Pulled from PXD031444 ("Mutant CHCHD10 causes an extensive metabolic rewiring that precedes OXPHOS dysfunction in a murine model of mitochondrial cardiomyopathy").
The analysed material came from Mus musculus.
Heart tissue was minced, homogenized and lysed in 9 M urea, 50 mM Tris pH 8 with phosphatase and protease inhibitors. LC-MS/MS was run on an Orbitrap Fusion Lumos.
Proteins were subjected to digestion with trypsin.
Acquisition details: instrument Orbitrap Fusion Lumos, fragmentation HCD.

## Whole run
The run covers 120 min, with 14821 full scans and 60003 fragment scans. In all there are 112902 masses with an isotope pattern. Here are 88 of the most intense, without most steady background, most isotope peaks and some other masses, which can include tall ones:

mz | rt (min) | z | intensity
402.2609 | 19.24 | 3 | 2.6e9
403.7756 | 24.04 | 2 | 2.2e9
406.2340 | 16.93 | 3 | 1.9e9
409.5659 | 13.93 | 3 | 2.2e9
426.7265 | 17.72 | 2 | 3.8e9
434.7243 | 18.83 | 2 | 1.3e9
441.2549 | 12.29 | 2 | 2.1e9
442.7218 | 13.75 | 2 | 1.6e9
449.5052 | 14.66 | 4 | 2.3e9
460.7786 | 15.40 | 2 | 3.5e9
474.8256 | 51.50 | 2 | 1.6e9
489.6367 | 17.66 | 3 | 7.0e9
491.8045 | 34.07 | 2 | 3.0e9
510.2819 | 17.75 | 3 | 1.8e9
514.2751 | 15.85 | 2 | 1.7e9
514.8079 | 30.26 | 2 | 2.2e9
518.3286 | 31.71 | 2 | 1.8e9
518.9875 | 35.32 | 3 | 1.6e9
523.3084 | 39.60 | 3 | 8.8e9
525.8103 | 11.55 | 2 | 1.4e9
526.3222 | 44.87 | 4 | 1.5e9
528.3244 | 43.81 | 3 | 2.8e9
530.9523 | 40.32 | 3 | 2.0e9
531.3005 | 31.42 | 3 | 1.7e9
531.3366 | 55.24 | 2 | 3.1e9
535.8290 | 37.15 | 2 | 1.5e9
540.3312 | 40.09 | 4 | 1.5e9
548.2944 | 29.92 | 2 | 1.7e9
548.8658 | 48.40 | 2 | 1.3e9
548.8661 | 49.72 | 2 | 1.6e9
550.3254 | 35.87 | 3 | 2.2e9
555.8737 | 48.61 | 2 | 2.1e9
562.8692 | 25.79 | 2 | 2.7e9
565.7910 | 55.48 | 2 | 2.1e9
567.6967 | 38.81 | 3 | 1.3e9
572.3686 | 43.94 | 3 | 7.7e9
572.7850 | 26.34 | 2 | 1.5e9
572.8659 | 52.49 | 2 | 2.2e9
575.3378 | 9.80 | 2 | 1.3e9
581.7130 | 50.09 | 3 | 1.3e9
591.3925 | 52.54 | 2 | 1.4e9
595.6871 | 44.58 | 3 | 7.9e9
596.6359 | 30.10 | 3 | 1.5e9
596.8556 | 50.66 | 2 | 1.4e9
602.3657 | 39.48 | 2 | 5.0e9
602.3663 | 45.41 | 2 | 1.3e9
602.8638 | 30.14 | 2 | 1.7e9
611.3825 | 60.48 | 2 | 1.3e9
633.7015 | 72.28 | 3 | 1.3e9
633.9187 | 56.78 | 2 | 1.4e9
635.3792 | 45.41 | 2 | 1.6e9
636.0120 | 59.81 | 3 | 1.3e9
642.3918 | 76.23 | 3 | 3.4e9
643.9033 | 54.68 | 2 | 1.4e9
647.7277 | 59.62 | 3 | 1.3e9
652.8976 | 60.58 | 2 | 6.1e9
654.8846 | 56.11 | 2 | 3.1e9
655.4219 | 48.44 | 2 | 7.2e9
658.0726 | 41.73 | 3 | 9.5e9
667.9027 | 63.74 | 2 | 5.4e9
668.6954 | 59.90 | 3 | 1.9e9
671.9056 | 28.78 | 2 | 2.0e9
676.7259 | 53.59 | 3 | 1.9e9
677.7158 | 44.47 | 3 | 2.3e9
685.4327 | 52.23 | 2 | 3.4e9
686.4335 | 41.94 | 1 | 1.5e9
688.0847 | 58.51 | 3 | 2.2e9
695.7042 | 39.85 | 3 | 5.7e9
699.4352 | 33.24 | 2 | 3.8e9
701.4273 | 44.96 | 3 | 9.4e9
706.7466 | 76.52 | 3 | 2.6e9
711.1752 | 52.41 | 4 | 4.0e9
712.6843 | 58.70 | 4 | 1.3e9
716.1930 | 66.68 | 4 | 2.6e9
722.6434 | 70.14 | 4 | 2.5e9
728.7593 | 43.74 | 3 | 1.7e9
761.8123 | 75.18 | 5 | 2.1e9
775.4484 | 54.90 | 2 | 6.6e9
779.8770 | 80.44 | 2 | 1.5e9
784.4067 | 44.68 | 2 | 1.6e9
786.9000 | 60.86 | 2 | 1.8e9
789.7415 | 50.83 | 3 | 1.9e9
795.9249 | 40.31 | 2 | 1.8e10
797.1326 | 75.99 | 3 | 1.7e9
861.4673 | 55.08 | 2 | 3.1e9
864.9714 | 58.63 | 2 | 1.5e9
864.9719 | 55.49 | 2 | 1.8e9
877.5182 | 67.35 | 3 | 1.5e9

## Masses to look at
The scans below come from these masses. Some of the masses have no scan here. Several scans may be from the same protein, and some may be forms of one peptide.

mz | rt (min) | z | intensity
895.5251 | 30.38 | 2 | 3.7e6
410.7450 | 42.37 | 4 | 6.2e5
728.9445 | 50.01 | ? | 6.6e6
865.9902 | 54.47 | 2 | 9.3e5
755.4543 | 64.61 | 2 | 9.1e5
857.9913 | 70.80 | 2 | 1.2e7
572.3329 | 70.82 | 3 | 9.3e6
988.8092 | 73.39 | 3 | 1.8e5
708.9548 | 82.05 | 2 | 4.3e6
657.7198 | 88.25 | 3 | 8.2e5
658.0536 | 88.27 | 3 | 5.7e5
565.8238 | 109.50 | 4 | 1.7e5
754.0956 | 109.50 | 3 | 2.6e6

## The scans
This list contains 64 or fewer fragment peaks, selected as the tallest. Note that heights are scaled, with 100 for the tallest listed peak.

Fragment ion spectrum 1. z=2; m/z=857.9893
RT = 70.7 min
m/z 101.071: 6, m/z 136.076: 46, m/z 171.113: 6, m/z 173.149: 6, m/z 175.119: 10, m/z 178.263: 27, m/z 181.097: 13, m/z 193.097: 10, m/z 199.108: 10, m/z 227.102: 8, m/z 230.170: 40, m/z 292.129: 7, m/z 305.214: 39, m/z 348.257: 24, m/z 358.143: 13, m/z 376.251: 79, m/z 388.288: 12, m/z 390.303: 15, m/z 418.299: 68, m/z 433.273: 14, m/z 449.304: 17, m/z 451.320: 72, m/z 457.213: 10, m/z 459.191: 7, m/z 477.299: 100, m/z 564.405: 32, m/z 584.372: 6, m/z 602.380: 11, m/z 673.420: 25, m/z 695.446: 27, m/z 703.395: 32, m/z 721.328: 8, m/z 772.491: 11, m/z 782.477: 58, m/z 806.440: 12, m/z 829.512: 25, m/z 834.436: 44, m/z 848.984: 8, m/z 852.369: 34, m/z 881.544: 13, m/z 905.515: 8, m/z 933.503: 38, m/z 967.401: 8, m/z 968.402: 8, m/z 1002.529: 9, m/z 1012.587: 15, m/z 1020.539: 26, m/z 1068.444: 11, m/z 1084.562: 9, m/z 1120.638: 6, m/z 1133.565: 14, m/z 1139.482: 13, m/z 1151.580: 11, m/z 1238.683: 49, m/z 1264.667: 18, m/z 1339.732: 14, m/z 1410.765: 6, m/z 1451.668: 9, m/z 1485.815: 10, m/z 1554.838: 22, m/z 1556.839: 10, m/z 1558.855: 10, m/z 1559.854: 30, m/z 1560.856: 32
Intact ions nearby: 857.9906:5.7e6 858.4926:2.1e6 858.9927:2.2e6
Assigned peaks:
- y1, 451.32
- y2, 564.41
- y3, 695.45
- y4, 782.48
- y5, 881.54
- y6, 1012.59
- y8, 1238.68
- y9, 1339.73
- b1, 376.25
- b2, 477.30
- b4, 703.40
- b5, 834.44
- b6, 933.50
- b7, 1020.54
- b8, 1151.58
- b9, 1264.67
- b7-18, 1002.53
- b8-18, 1133.57
- a1, 348.26
- a2, 449.30
- a5, 806.44
- a6, 905.52
- precursor-18^2, 848.98
- int. TP-28, 171.11
- int. TP-18, 181.10
- int. TP, 199.11
- int. PE, 227.10
- int. PEM, 358.14
- int. PEMV, 457.21
- int. TPEM, 459.19
- intact tag, 305.21
Putative IDs:
1) (tmtpro)-ATPEMVSMLK(tmtpro) (firm)

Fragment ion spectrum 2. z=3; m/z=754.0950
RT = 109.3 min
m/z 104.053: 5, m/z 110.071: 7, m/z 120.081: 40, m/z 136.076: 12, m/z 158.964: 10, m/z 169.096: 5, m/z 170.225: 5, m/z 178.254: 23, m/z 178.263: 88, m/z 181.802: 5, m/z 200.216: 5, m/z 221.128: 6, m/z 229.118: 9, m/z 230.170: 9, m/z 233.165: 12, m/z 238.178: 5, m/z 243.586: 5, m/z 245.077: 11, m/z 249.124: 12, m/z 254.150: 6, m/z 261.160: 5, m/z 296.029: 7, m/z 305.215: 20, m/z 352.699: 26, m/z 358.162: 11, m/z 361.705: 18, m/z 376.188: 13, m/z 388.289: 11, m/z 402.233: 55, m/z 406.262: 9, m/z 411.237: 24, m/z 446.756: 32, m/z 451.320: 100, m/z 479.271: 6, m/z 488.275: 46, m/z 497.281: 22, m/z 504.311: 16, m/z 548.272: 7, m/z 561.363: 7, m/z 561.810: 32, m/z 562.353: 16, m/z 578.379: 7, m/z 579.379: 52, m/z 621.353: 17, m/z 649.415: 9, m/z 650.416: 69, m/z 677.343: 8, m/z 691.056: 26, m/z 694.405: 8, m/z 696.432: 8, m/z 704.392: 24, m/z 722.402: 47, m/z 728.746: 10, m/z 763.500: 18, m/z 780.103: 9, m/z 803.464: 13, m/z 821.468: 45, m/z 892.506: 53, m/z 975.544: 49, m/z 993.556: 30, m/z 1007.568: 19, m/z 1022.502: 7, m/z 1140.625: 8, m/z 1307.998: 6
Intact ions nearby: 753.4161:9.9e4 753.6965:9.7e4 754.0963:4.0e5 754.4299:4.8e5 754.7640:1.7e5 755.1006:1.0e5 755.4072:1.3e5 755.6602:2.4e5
Assigned peaks:
- y1, 451.32
- y2, 579.38
- y3, 650.42
- y4, 763.50
- y6, 1007.57
- b1, 406.26
- b3, 621.35
- b4, 722.40
- b5, 821.47
- b6, 892.51
- b7, 993.56
- b8, 1140.63
- y2-17, 562.35
- b4-18, 704.39
- b5-18, 803.46
- b7-18, 975.54
- a4, 694.41
- int. TF-28, 221.13
- int. LD, 229.12
- int. FL-28, 233.17
- int. DE, 245.08
- int. TF, 249.12
- int. FL, 261.16
- int. LDE, 358.16
- int. FLD, 376.19
- Imm-F, 120.08
- intact tag, 305.22
Putative IDs:
1) (tmtpro)-TSQTVATFLDELAQK(tmtpro) (firm)

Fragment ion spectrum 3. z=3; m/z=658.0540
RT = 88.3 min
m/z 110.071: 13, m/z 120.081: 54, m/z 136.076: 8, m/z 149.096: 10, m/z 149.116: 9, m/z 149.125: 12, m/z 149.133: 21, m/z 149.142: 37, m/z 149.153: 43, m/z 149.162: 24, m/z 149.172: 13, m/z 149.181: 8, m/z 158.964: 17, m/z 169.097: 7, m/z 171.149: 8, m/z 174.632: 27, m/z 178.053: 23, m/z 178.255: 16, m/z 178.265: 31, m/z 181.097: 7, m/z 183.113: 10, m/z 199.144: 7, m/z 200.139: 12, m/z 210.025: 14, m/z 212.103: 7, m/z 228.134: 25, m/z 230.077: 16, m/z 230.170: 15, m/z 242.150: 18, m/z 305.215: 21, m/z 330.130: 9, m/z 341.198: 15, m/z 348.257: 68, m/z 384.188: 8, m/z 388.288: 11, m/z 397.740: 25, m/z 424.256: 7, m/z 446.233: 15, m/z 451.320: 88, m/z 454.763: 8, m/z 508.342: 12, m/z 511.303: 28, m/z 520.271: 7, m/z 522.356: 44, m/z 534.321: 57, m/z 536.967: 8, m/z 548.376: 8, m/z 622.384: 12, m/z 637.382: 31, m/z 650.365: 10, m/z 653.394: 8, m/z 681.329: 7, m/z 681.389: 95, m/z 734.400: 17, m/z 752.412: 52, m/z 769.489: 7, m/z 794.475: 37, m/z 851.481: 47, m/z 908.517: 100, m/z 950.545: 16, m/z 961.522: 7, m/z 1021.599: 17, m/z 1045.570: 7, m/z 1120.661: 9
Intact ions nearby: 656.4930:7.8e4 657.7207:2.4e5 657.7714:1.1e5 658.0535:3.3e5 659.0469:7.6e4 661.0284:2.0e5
Assigned peaks:
- y1, 451.32
- y2, 522.36
- y3, 637.38
- y4, 752.41
- y5, 851.48
- y6, 950.55
- b2, 534.32
- b3, 681.39
- b4, 794.48
- b5, 908.52
- b6, 1021.60
- b7, 1120.66
- y4-18, 734.40
- a3, 653.39
- int. VV-28, 171.15
- int. VV, 199.14
- int. LN-28, 200.14
- int. LN, 228.13
- int. VDD, 330.13
- Imm-F, 120.08
- intact tag, 305.22
Putative IDs:
1) (tmtpro)-TQFLNIVVDDAK(tmtpro) isolated at M+1 (firm)

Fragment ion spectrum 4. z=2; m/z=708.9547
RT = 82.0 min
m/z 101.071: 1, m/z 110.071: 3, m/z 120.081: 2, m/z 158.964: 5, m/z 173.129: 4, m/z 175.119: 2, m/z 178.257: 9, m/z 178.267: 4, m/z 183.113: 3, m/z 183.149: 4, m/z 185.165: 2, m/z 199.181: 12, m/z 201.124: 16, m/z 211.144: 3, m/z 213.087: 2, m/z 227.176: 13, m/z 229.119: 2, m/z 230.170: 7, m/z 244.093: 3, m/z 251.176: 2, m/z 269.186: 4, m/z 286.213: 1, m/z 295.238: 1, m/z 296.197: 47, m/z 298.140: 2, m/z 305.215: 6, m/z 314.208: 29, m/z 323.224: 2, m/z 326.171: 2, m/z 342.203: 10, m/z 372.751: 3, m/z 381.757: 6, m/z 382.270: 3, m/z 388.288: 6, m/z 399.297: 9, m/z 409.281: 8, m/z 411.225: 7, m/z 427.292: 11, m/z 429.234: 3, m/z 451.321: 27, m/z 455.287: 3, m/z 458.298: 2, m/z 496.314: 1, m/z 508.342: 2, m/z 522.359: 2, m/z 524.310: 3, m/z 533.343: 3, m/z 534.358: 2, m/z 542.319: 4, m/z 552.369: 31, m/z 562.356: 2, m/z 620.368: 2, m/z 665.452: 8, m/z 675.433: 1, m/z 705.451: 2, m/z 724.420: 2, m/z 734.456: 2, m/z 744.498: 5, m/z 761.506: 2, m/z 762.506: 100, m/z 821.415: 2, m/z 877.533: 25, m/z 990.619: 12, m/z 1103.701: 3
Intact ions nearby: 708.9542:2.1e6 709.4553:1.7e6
Assigned peaks:
- y1, 451.32
- y2, 552.37
- y3, 665.45
- y4, 762.51
- y5, 877.53
- y6, 990.62
- y7, 1103.70
- b2, 201.12
- b3, 314.21
- b4, 427.29
- y2-18, 534.36
- y4-18, 744.50
- b2-18, 183.11
- b3-18, 296.20
- b4-18, 409.28
- a2, 173.13
- a3, 286.21
- a4, 399.30
- int. PL-28, 183.15
- int. II-28, 199.18
- int. PL, 211.14
- int. DP, 213.09
- int. II, 227.18
- int. LD, 229.12
- int. LDP, 326.17
- int. ILD, 342.20
- int. IILD, 455.29
- intact tag, 305.22
Putative IDs:
1) ISIILDPLTK(tmtpro) (firm)

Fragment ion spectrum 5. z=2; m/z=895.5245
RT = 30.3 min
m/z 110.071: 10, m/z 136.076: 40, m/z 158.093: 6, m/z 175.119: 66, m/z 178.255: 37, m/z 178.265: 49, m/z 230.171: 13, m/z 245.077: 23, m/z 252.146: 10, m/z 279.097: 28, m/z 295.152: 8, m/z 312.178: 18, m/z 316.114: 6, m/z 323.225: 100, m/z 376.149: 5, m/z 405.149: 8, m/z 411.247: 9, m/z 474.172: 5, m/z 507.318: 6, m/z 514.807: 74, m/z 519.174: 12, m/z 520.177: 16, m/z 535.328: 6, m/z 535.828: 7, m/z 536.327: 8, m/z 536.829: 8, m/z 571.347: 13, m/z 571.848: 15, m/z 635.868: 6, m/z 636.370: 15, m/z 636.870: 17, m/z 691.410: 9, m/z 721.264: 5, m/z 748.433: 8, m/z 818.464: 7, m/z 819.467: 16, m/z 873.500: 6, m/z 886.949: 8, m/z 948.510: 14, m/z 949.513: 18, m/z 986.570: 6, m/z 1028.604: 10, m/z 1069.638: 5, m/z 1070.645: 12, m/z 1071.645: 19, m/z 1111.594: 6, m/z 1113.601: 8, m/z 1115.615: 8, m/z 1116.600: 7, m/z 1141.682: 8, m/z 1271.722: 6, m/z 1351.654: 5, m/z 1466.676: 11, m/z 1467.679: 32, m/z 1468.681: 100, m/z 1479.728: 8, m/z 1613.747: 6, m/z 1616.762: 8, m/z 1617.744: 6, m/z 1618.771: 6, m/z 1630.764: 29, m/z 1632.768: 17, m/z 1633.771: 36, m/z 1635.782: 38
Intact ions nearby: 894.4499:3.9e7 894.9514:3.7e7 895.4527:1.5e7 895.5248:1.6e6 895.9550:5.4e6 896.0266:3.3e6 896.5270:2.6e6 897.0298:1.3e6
Assigned peaks: none made
Putative IDs: unassigned

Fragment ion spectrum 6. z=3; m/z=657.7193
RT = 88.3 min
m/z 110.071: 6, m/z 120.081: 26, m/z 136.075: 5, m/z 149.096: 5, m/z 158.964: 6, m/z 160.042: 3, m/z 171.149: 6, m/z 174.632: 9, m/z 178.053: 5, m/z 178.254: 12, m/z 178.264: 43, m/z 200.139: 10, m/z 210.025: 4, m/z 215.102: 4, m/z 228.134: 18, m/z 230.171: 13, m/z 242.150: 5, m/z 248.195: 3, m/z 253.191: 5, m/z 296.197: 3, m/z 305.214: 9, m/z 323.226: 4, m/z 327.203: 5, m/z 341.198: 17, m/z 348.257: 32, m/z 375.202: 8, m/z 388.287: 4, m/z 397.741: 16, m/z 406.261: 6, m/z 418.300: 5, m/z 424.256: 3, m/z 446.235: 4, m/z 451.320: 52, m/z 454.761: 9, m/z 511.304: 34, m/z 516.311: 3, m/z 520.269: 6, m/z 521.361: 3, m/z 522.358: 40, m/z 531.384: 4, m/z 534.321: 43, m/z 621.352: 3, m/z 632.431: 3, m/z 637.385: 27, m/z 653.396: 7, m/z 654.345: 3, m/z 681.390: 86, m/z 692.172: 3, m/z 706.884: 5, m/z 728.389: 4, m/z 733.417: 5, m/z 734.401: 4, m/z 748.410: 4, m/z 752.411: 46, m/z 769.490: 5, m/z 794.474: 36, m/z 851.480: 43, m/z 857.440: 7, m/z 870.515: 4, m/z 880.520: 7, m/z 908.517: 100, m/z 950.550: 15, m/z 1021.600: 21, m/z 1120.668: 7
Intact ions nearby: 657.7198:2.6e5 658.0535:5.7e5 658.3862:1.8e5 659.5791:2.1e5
Assigned peaks:
- y1, 451.32
- y2, 522.36
- y3, 637.39
- y4, 752.41
- y5, 851.48
- y6, 950.55
- b1, 406.26
- b2, 534.32
- b3, 681.39
- b4, 794.47
- b5, 908.52
- b6, 1021.60
- b7, 1120.67
- y4-18, 734.40
- b2-18, 516.31
- a3, 653.40
- a5, 880.52
- int. LN-28, 200.14
- int. VD, 215.10
- int. LN, 228.13
- int. NIV, 327.20
- int. FLN, 375.20
- Imm-F, 120.08
- intact tag, 305.21
Putative IDs:
1) (tmtpro)-TQFLNIVVDDAK(tmtpro) (firm)

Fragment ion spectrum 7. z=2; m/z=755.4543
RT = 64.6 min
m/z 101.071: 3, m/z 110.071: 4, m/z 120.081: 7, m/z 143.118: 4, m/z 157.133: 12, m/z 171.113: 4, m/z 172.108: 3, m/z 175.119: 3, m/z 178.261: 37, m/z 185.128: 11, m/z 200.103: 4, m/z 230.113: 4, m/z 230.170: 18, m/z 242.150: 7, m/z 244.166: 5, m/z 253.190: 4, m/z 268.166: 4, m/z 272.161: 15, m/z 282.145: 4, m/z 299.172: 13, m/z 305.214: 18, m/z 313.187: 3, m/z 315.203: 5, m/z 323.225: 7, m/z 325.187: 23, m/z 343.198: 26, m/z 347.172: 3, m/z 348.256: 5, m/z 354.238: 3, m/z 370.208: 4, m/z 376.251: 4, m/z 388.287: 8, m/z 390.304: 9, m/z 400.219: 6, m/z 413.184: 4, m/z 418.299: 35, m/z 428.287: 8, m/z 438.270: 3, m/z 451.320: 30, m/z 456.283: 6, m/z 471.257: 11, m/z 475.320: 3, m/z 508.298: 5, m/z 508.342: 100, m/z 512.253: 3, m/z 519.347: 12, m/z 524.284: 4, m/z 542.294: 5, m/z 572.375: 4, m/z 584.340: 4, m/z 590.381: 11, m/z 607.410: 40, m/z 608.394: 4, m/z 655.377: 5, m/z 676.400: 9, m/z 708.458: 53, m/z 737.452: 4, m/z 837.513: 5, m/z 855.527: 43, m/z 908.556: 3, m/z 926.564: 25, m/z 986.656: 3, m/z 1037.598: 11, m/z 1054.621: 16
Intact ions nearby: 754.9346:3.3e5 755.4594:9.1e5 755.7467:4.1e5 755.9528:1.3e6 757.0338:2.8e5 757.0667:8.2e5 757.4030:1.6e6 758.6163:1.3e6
Assigned peaks:
- y1, 451.32
- y2, 508.34
- y3, 607.41
- y4, 708.46
- y5, 855.53
- y6, 926.56
- y7, 1054.62
- b2, 185.13
- b4, 343.20
- b5, 456.28
- b6, 584.34
- b7, 655.38
- y3-17, 590.38
- y5-18, 837.51
- y6-18, 908.56
- y7-17, 1037.60
- b3-18, 268.17
- b4-18, 325.19
- b5-18, 438.27
- a2, 157.13
- a4, 315.20
- a5, 428.29
- int. GI-28, 143.12
- int. GI, 171.11
- int. QA-28, 172.11
- int. QA, 200.10
- int. IQ, 242.15
- int. ITG, 272.16
- int. GIQ, 299.17
- int. IQA, 313.19
- int. QAF, 347.17
- int. GIQA, 370.21
- int. TGIQ, 400.22
- Imm-Q, 101.07
- Imm-F, 120.08
- intact tag, 305.21
Putative IDs:
1) AITGIQAFTVGK(tmtpro) (firm)

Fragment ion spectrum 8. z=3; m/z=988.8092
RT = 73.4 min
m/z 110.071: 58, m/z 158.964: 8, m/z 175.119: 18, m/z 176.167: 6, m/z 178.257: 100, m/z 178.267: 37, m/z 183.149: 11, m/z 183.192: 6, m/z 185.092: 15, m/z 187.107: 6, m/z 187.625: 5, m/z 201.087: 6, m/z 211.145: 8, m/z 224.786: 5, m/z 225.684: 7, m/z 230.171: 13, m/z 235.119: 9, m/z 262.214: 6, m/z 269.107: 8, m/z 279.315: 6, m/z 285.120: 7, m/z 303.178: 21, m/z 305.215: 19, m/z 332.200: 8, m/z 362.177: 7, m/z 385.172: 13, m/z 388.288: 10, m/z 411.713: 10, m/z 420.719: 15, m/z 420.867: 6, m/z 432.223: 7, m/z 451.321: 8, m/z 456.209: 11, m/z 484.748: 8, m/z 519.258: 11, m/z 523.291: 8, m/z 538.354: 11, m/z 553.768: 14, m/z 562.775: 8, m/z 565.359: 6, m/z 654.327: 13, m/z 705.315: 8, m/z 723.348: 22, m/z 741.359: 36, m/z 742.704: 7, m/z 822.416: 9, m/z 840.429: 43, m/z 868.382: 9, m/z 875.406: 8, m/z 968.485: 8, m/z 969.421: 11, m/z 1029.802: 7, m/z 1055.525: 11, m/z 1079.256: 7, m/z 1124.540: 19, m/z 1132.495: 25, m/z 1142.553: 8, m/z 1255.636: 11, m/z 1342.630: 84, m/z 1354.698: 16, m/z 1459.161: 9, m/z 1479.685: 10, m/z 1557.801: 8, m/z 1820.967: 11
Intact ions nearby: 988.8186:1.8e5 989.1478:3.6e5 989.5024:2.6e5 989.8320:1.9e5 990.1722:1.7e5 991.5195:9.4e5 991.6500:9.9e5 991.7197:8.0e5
Assigned peaks:
- y1, 175.12
- y2, 303.18
- y3, 432.22
- y6, 705.32
- y7, 868.38
- y8, 969.42
- y9, 1132.50
- y11, 1342.63
- y12, 1479.69
- b2, 523.29
- b3, 654.33
- b4, 741.36
- b5, 840.43
- b6, 968.49
- b7, 1055.53
- b8, 1142.55
- b9, 1255.64
- b10, 1354.70
- b4-18, 723.35
- b5-18, 822.42
- b8-18, 1124.54
- int. PI-28, 183.15
- int. SV, 187.11
- int. PI, 211.15
- int. HP, 235.12
- int. MH, 269.11
- Imm-H, 110.07
- intact tag, 305.22
Putative IDs:
1) (tmtpro)-SMMSVQSSLVMHPIYTYGSEEQR (good)

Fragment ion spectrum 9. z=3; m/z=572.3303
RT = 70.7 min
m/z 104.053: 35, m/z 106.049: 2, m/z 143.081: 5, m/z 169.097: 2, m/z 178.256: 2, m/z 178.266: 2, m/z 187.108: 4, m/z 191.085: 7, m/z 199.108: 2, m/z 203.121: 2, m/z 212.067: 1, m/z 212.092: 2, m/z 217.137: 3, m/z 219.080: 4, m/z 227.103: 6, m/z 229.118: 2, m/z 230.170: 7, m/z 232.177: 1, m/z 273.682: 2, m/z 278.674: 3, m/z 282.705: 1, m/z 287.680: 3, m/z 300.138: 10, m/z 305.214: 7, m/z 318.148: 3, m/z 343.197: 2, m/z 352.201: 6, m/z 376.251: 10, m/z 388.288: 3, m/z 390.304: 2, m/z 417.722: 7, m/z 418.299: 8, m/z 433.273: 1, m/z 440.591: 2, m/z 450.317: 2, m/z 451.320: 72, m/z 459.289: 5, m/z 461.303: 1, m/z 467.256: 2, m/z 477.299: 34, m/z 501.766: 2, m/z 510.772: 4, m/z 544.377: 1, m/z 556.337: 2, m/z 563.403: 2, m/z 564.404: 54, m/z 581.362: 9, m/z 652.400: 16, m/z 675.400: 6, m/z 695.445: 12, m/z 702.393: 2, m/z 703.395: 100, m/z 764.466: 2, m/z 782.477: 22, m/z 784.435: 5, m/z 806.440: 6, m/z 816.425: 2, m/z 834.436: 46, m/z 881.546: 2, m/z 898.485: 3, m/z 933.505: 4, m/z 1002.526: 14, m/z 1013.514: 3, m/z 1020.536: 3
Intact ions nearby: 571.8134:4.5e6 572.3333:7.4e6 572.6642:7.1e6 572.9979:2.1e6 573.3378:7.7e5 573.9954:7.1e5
The same neutral mass as scan 1, in a different charge state and at about the same time. Recurring here: scan 1's b5, b6, b7, y1, y2, y3, y4 and y5.
Assigned peaks:
- y1, 451.32
- y2, 564.40
- y2^2, 282.71
- y3, 695.45
- y4, 782.48
- y5, 881.55
- b1, 376.25
- b2, 477.30
- b4, 703.40
- b5, 834.44
- b6, 933.51
- b7, 1020.54
- y4-18, 764.47
- b2-18, 459.29
- b3-18, 556.34
- b5-18, 816.43
- b7-18, 1002.53
- a4, 675.40
- a5, 806.44
- int. VS-18, 169.10
- int. VS, 187.11
- int. SM-28, 191.09
- int. TP, 199.11
- int. SM, 219.08
- int. PE, 227.10
- int. MVS-18, 300.14
- int. MVS, 318.15
- Imm-M, 104.05
- intact tag, 305.21
Putative IDs:
1) (tmtpro)-ATPEMVSMLK(tmtpro) (firm)

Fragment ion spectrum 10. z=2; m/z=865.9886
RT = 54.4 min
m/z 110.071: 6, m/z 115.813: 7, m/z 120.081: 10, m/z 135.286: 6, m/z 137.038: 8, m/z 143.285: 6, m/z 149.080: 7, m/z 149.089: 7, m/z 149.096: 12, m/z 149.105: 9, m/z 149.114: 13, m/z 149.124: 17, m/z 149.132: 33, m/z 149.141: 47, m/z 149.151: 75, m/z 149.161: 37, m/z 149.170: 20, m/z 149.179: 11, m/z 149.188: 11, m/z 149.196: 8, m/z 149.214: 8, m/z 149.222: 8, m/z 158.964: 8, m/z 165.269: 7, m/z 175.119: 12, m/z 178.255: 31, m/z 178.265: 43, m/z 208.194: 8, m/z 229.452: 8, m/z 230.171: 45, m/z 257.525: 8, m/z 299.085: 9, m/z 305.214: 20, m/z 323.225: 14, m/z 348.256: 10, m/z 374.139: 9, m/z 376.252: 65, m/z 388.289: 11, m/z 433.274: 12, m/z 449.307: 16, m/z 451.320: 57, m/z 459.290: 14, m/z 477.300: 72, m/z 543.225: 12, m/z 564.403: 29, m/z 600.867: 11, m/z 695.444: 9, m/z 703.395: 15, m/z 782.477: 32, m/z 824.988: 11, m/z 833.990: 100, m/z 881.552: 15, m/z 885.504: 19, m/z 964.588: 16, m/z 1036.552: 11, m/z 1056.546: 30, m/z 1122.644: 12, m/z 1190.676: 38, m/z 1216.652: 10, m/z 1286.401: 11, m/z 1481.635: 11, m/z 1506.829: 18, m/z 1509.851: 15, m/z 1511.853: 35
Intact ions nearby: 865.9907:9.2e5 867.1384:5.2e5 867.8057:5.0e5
Relative to scan 9, the neutral mass is about 15.99 Da heavier. Shared peaks include scan 9's b1, b2, b4, y1, y2, y3, y4 and y5.
Assigned peaks:
- y1, 451.32
- y2, 564.40
- y3, 695.44
- y4, 782.48
- y5, 881.55
- b1, 376.25
- b2, 477.30
- b4, 703.40
- y6-64, 964.59
- y8-64, 1190.68
- b2-18, 459.29
- b6-64, 885.50
- b9-64, 1216.65
- a1, 348.26
- a2, 449.31
- precursor-64^2, 833.99
- int. PEM(ox), 374.14
- intact tag, 305.21
Putative IDs:
1) (tmtpro)-ATPEM(ox)VSMLK(tmtpro) (firm)

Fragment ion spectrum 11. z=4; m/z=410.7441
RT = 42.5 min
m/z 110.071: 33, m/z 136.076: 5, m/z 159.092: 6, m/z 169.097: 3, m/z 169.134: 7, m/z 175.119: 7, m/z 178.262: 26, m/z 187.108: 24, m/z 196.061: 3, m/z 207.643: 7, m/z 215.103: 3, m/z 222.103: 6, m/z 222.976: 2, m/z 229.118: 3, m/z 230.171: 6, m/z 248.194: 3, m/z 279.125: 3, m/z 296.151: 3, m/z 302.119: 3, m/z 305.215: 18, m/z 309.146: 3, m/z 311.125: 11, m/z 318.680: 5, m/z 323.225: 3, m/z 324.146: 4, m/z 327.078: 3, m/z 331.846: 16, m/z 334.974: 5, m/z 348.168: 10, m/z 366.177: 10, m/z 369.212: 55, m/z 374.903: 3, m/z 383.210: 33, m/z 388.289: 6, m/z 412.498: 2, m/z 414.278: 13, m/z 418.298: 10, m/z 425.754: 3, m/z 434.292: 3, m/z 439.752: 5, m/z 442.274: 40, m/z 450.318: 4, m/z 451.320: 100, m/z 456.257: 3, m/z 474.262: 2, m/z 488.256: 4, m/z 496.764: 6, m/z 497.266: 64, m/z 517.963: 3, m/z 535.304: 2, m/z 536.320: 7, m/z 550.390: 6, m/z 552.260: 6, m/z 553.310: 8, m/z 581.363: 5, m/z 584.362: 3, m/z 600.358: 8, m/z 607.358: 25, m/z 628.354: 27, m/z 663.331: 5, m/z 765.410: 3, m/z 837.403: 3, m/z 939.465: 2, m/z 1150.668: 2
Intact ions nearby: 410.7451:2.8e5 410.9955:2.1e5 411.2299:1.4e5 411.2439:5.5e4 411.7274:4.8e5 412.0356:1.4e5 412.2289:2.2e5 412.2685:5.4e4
Assigned peaks:
- y1, 451.32
- y2, 550.39
- b1, 442.27
- b2, 628.35
- b3, 765.41
- b3^2, 383.21
- b4^2, 439.75
- b5^2, 497.27
- b5^3, 331.85
- y1-17, 434.29
- b5-18^2, 488.26
- a1, 414.28
- a2, 600.36
- int. ID, 229.12
- int. WH-28, 296.15
- int. WH, 324.15
- int. HID, 366.18
- int. WHID, 552.26
- Imm-H, 110.07
- Imm-W, 159.09
- intact tag, 305.22
Putative IDs:
1) (tmtpro)-HWHIDPVK(tmtpro) (firm)

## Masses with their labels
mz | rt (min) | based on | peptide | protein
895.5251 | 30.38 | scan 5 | unknown | -
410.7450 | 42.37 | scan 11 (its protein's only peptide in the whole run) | (tmtpro)-HWHIDPVK(tmtpro) | B3glct (rests on one peptide)
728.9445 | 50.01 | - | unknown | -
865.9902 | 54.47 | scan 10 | (tmtpro)-ATPEM(ox)VSMLK(tmtpro) | Gcdh
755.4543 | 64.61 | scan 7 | AITGIQAFTVGK(tmtpro) | Gcdh
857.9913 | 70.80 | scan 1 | (tmtpro)-ATPEMVSMLK(tmtpro) | Gcdh
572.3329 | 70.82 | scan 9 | (tmtpro)-ATPEMVSMLK(tmtpro) | Gcdh
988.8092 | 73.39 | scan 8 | (tmtpro)-SMMSVQSSLVMHPIYTYGSEEQR | Gcdh
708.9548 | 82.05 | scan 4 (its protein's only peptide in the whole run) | ISIILDPLTK(tmtpro) | Mtnd4 (rests on one peptide)
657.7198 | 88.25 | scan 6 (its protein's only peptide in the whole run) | (tmtpro)-TQFLNIVVDDAK(tmtpro) | Ifi47 (rests on one peptide)
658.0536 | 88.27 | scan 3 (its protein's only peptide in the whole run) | (tmtpro)-TQFLNIVVDDAK(tmtpro) isolated at M+1 | Ifi47 (rests on one peptide)
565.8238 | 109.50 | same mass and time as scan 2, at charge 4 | (tmtpro)-TSQTVATFLDELAQK(tmtpro) | Thop1
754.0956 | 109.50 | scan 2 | (tmtpro)-TSQTVATFLDELAQK(tmtpro) | Thop1

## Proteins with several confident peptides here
- Scans 1, 7, 8, 9 and 10: 3 peptides of Glutaryl-CoA dehydrogenase, mitochondrial (Gcdh, Q60759). These scans cover residues 139-161, 362-371 and 427-438 of its 438 residues.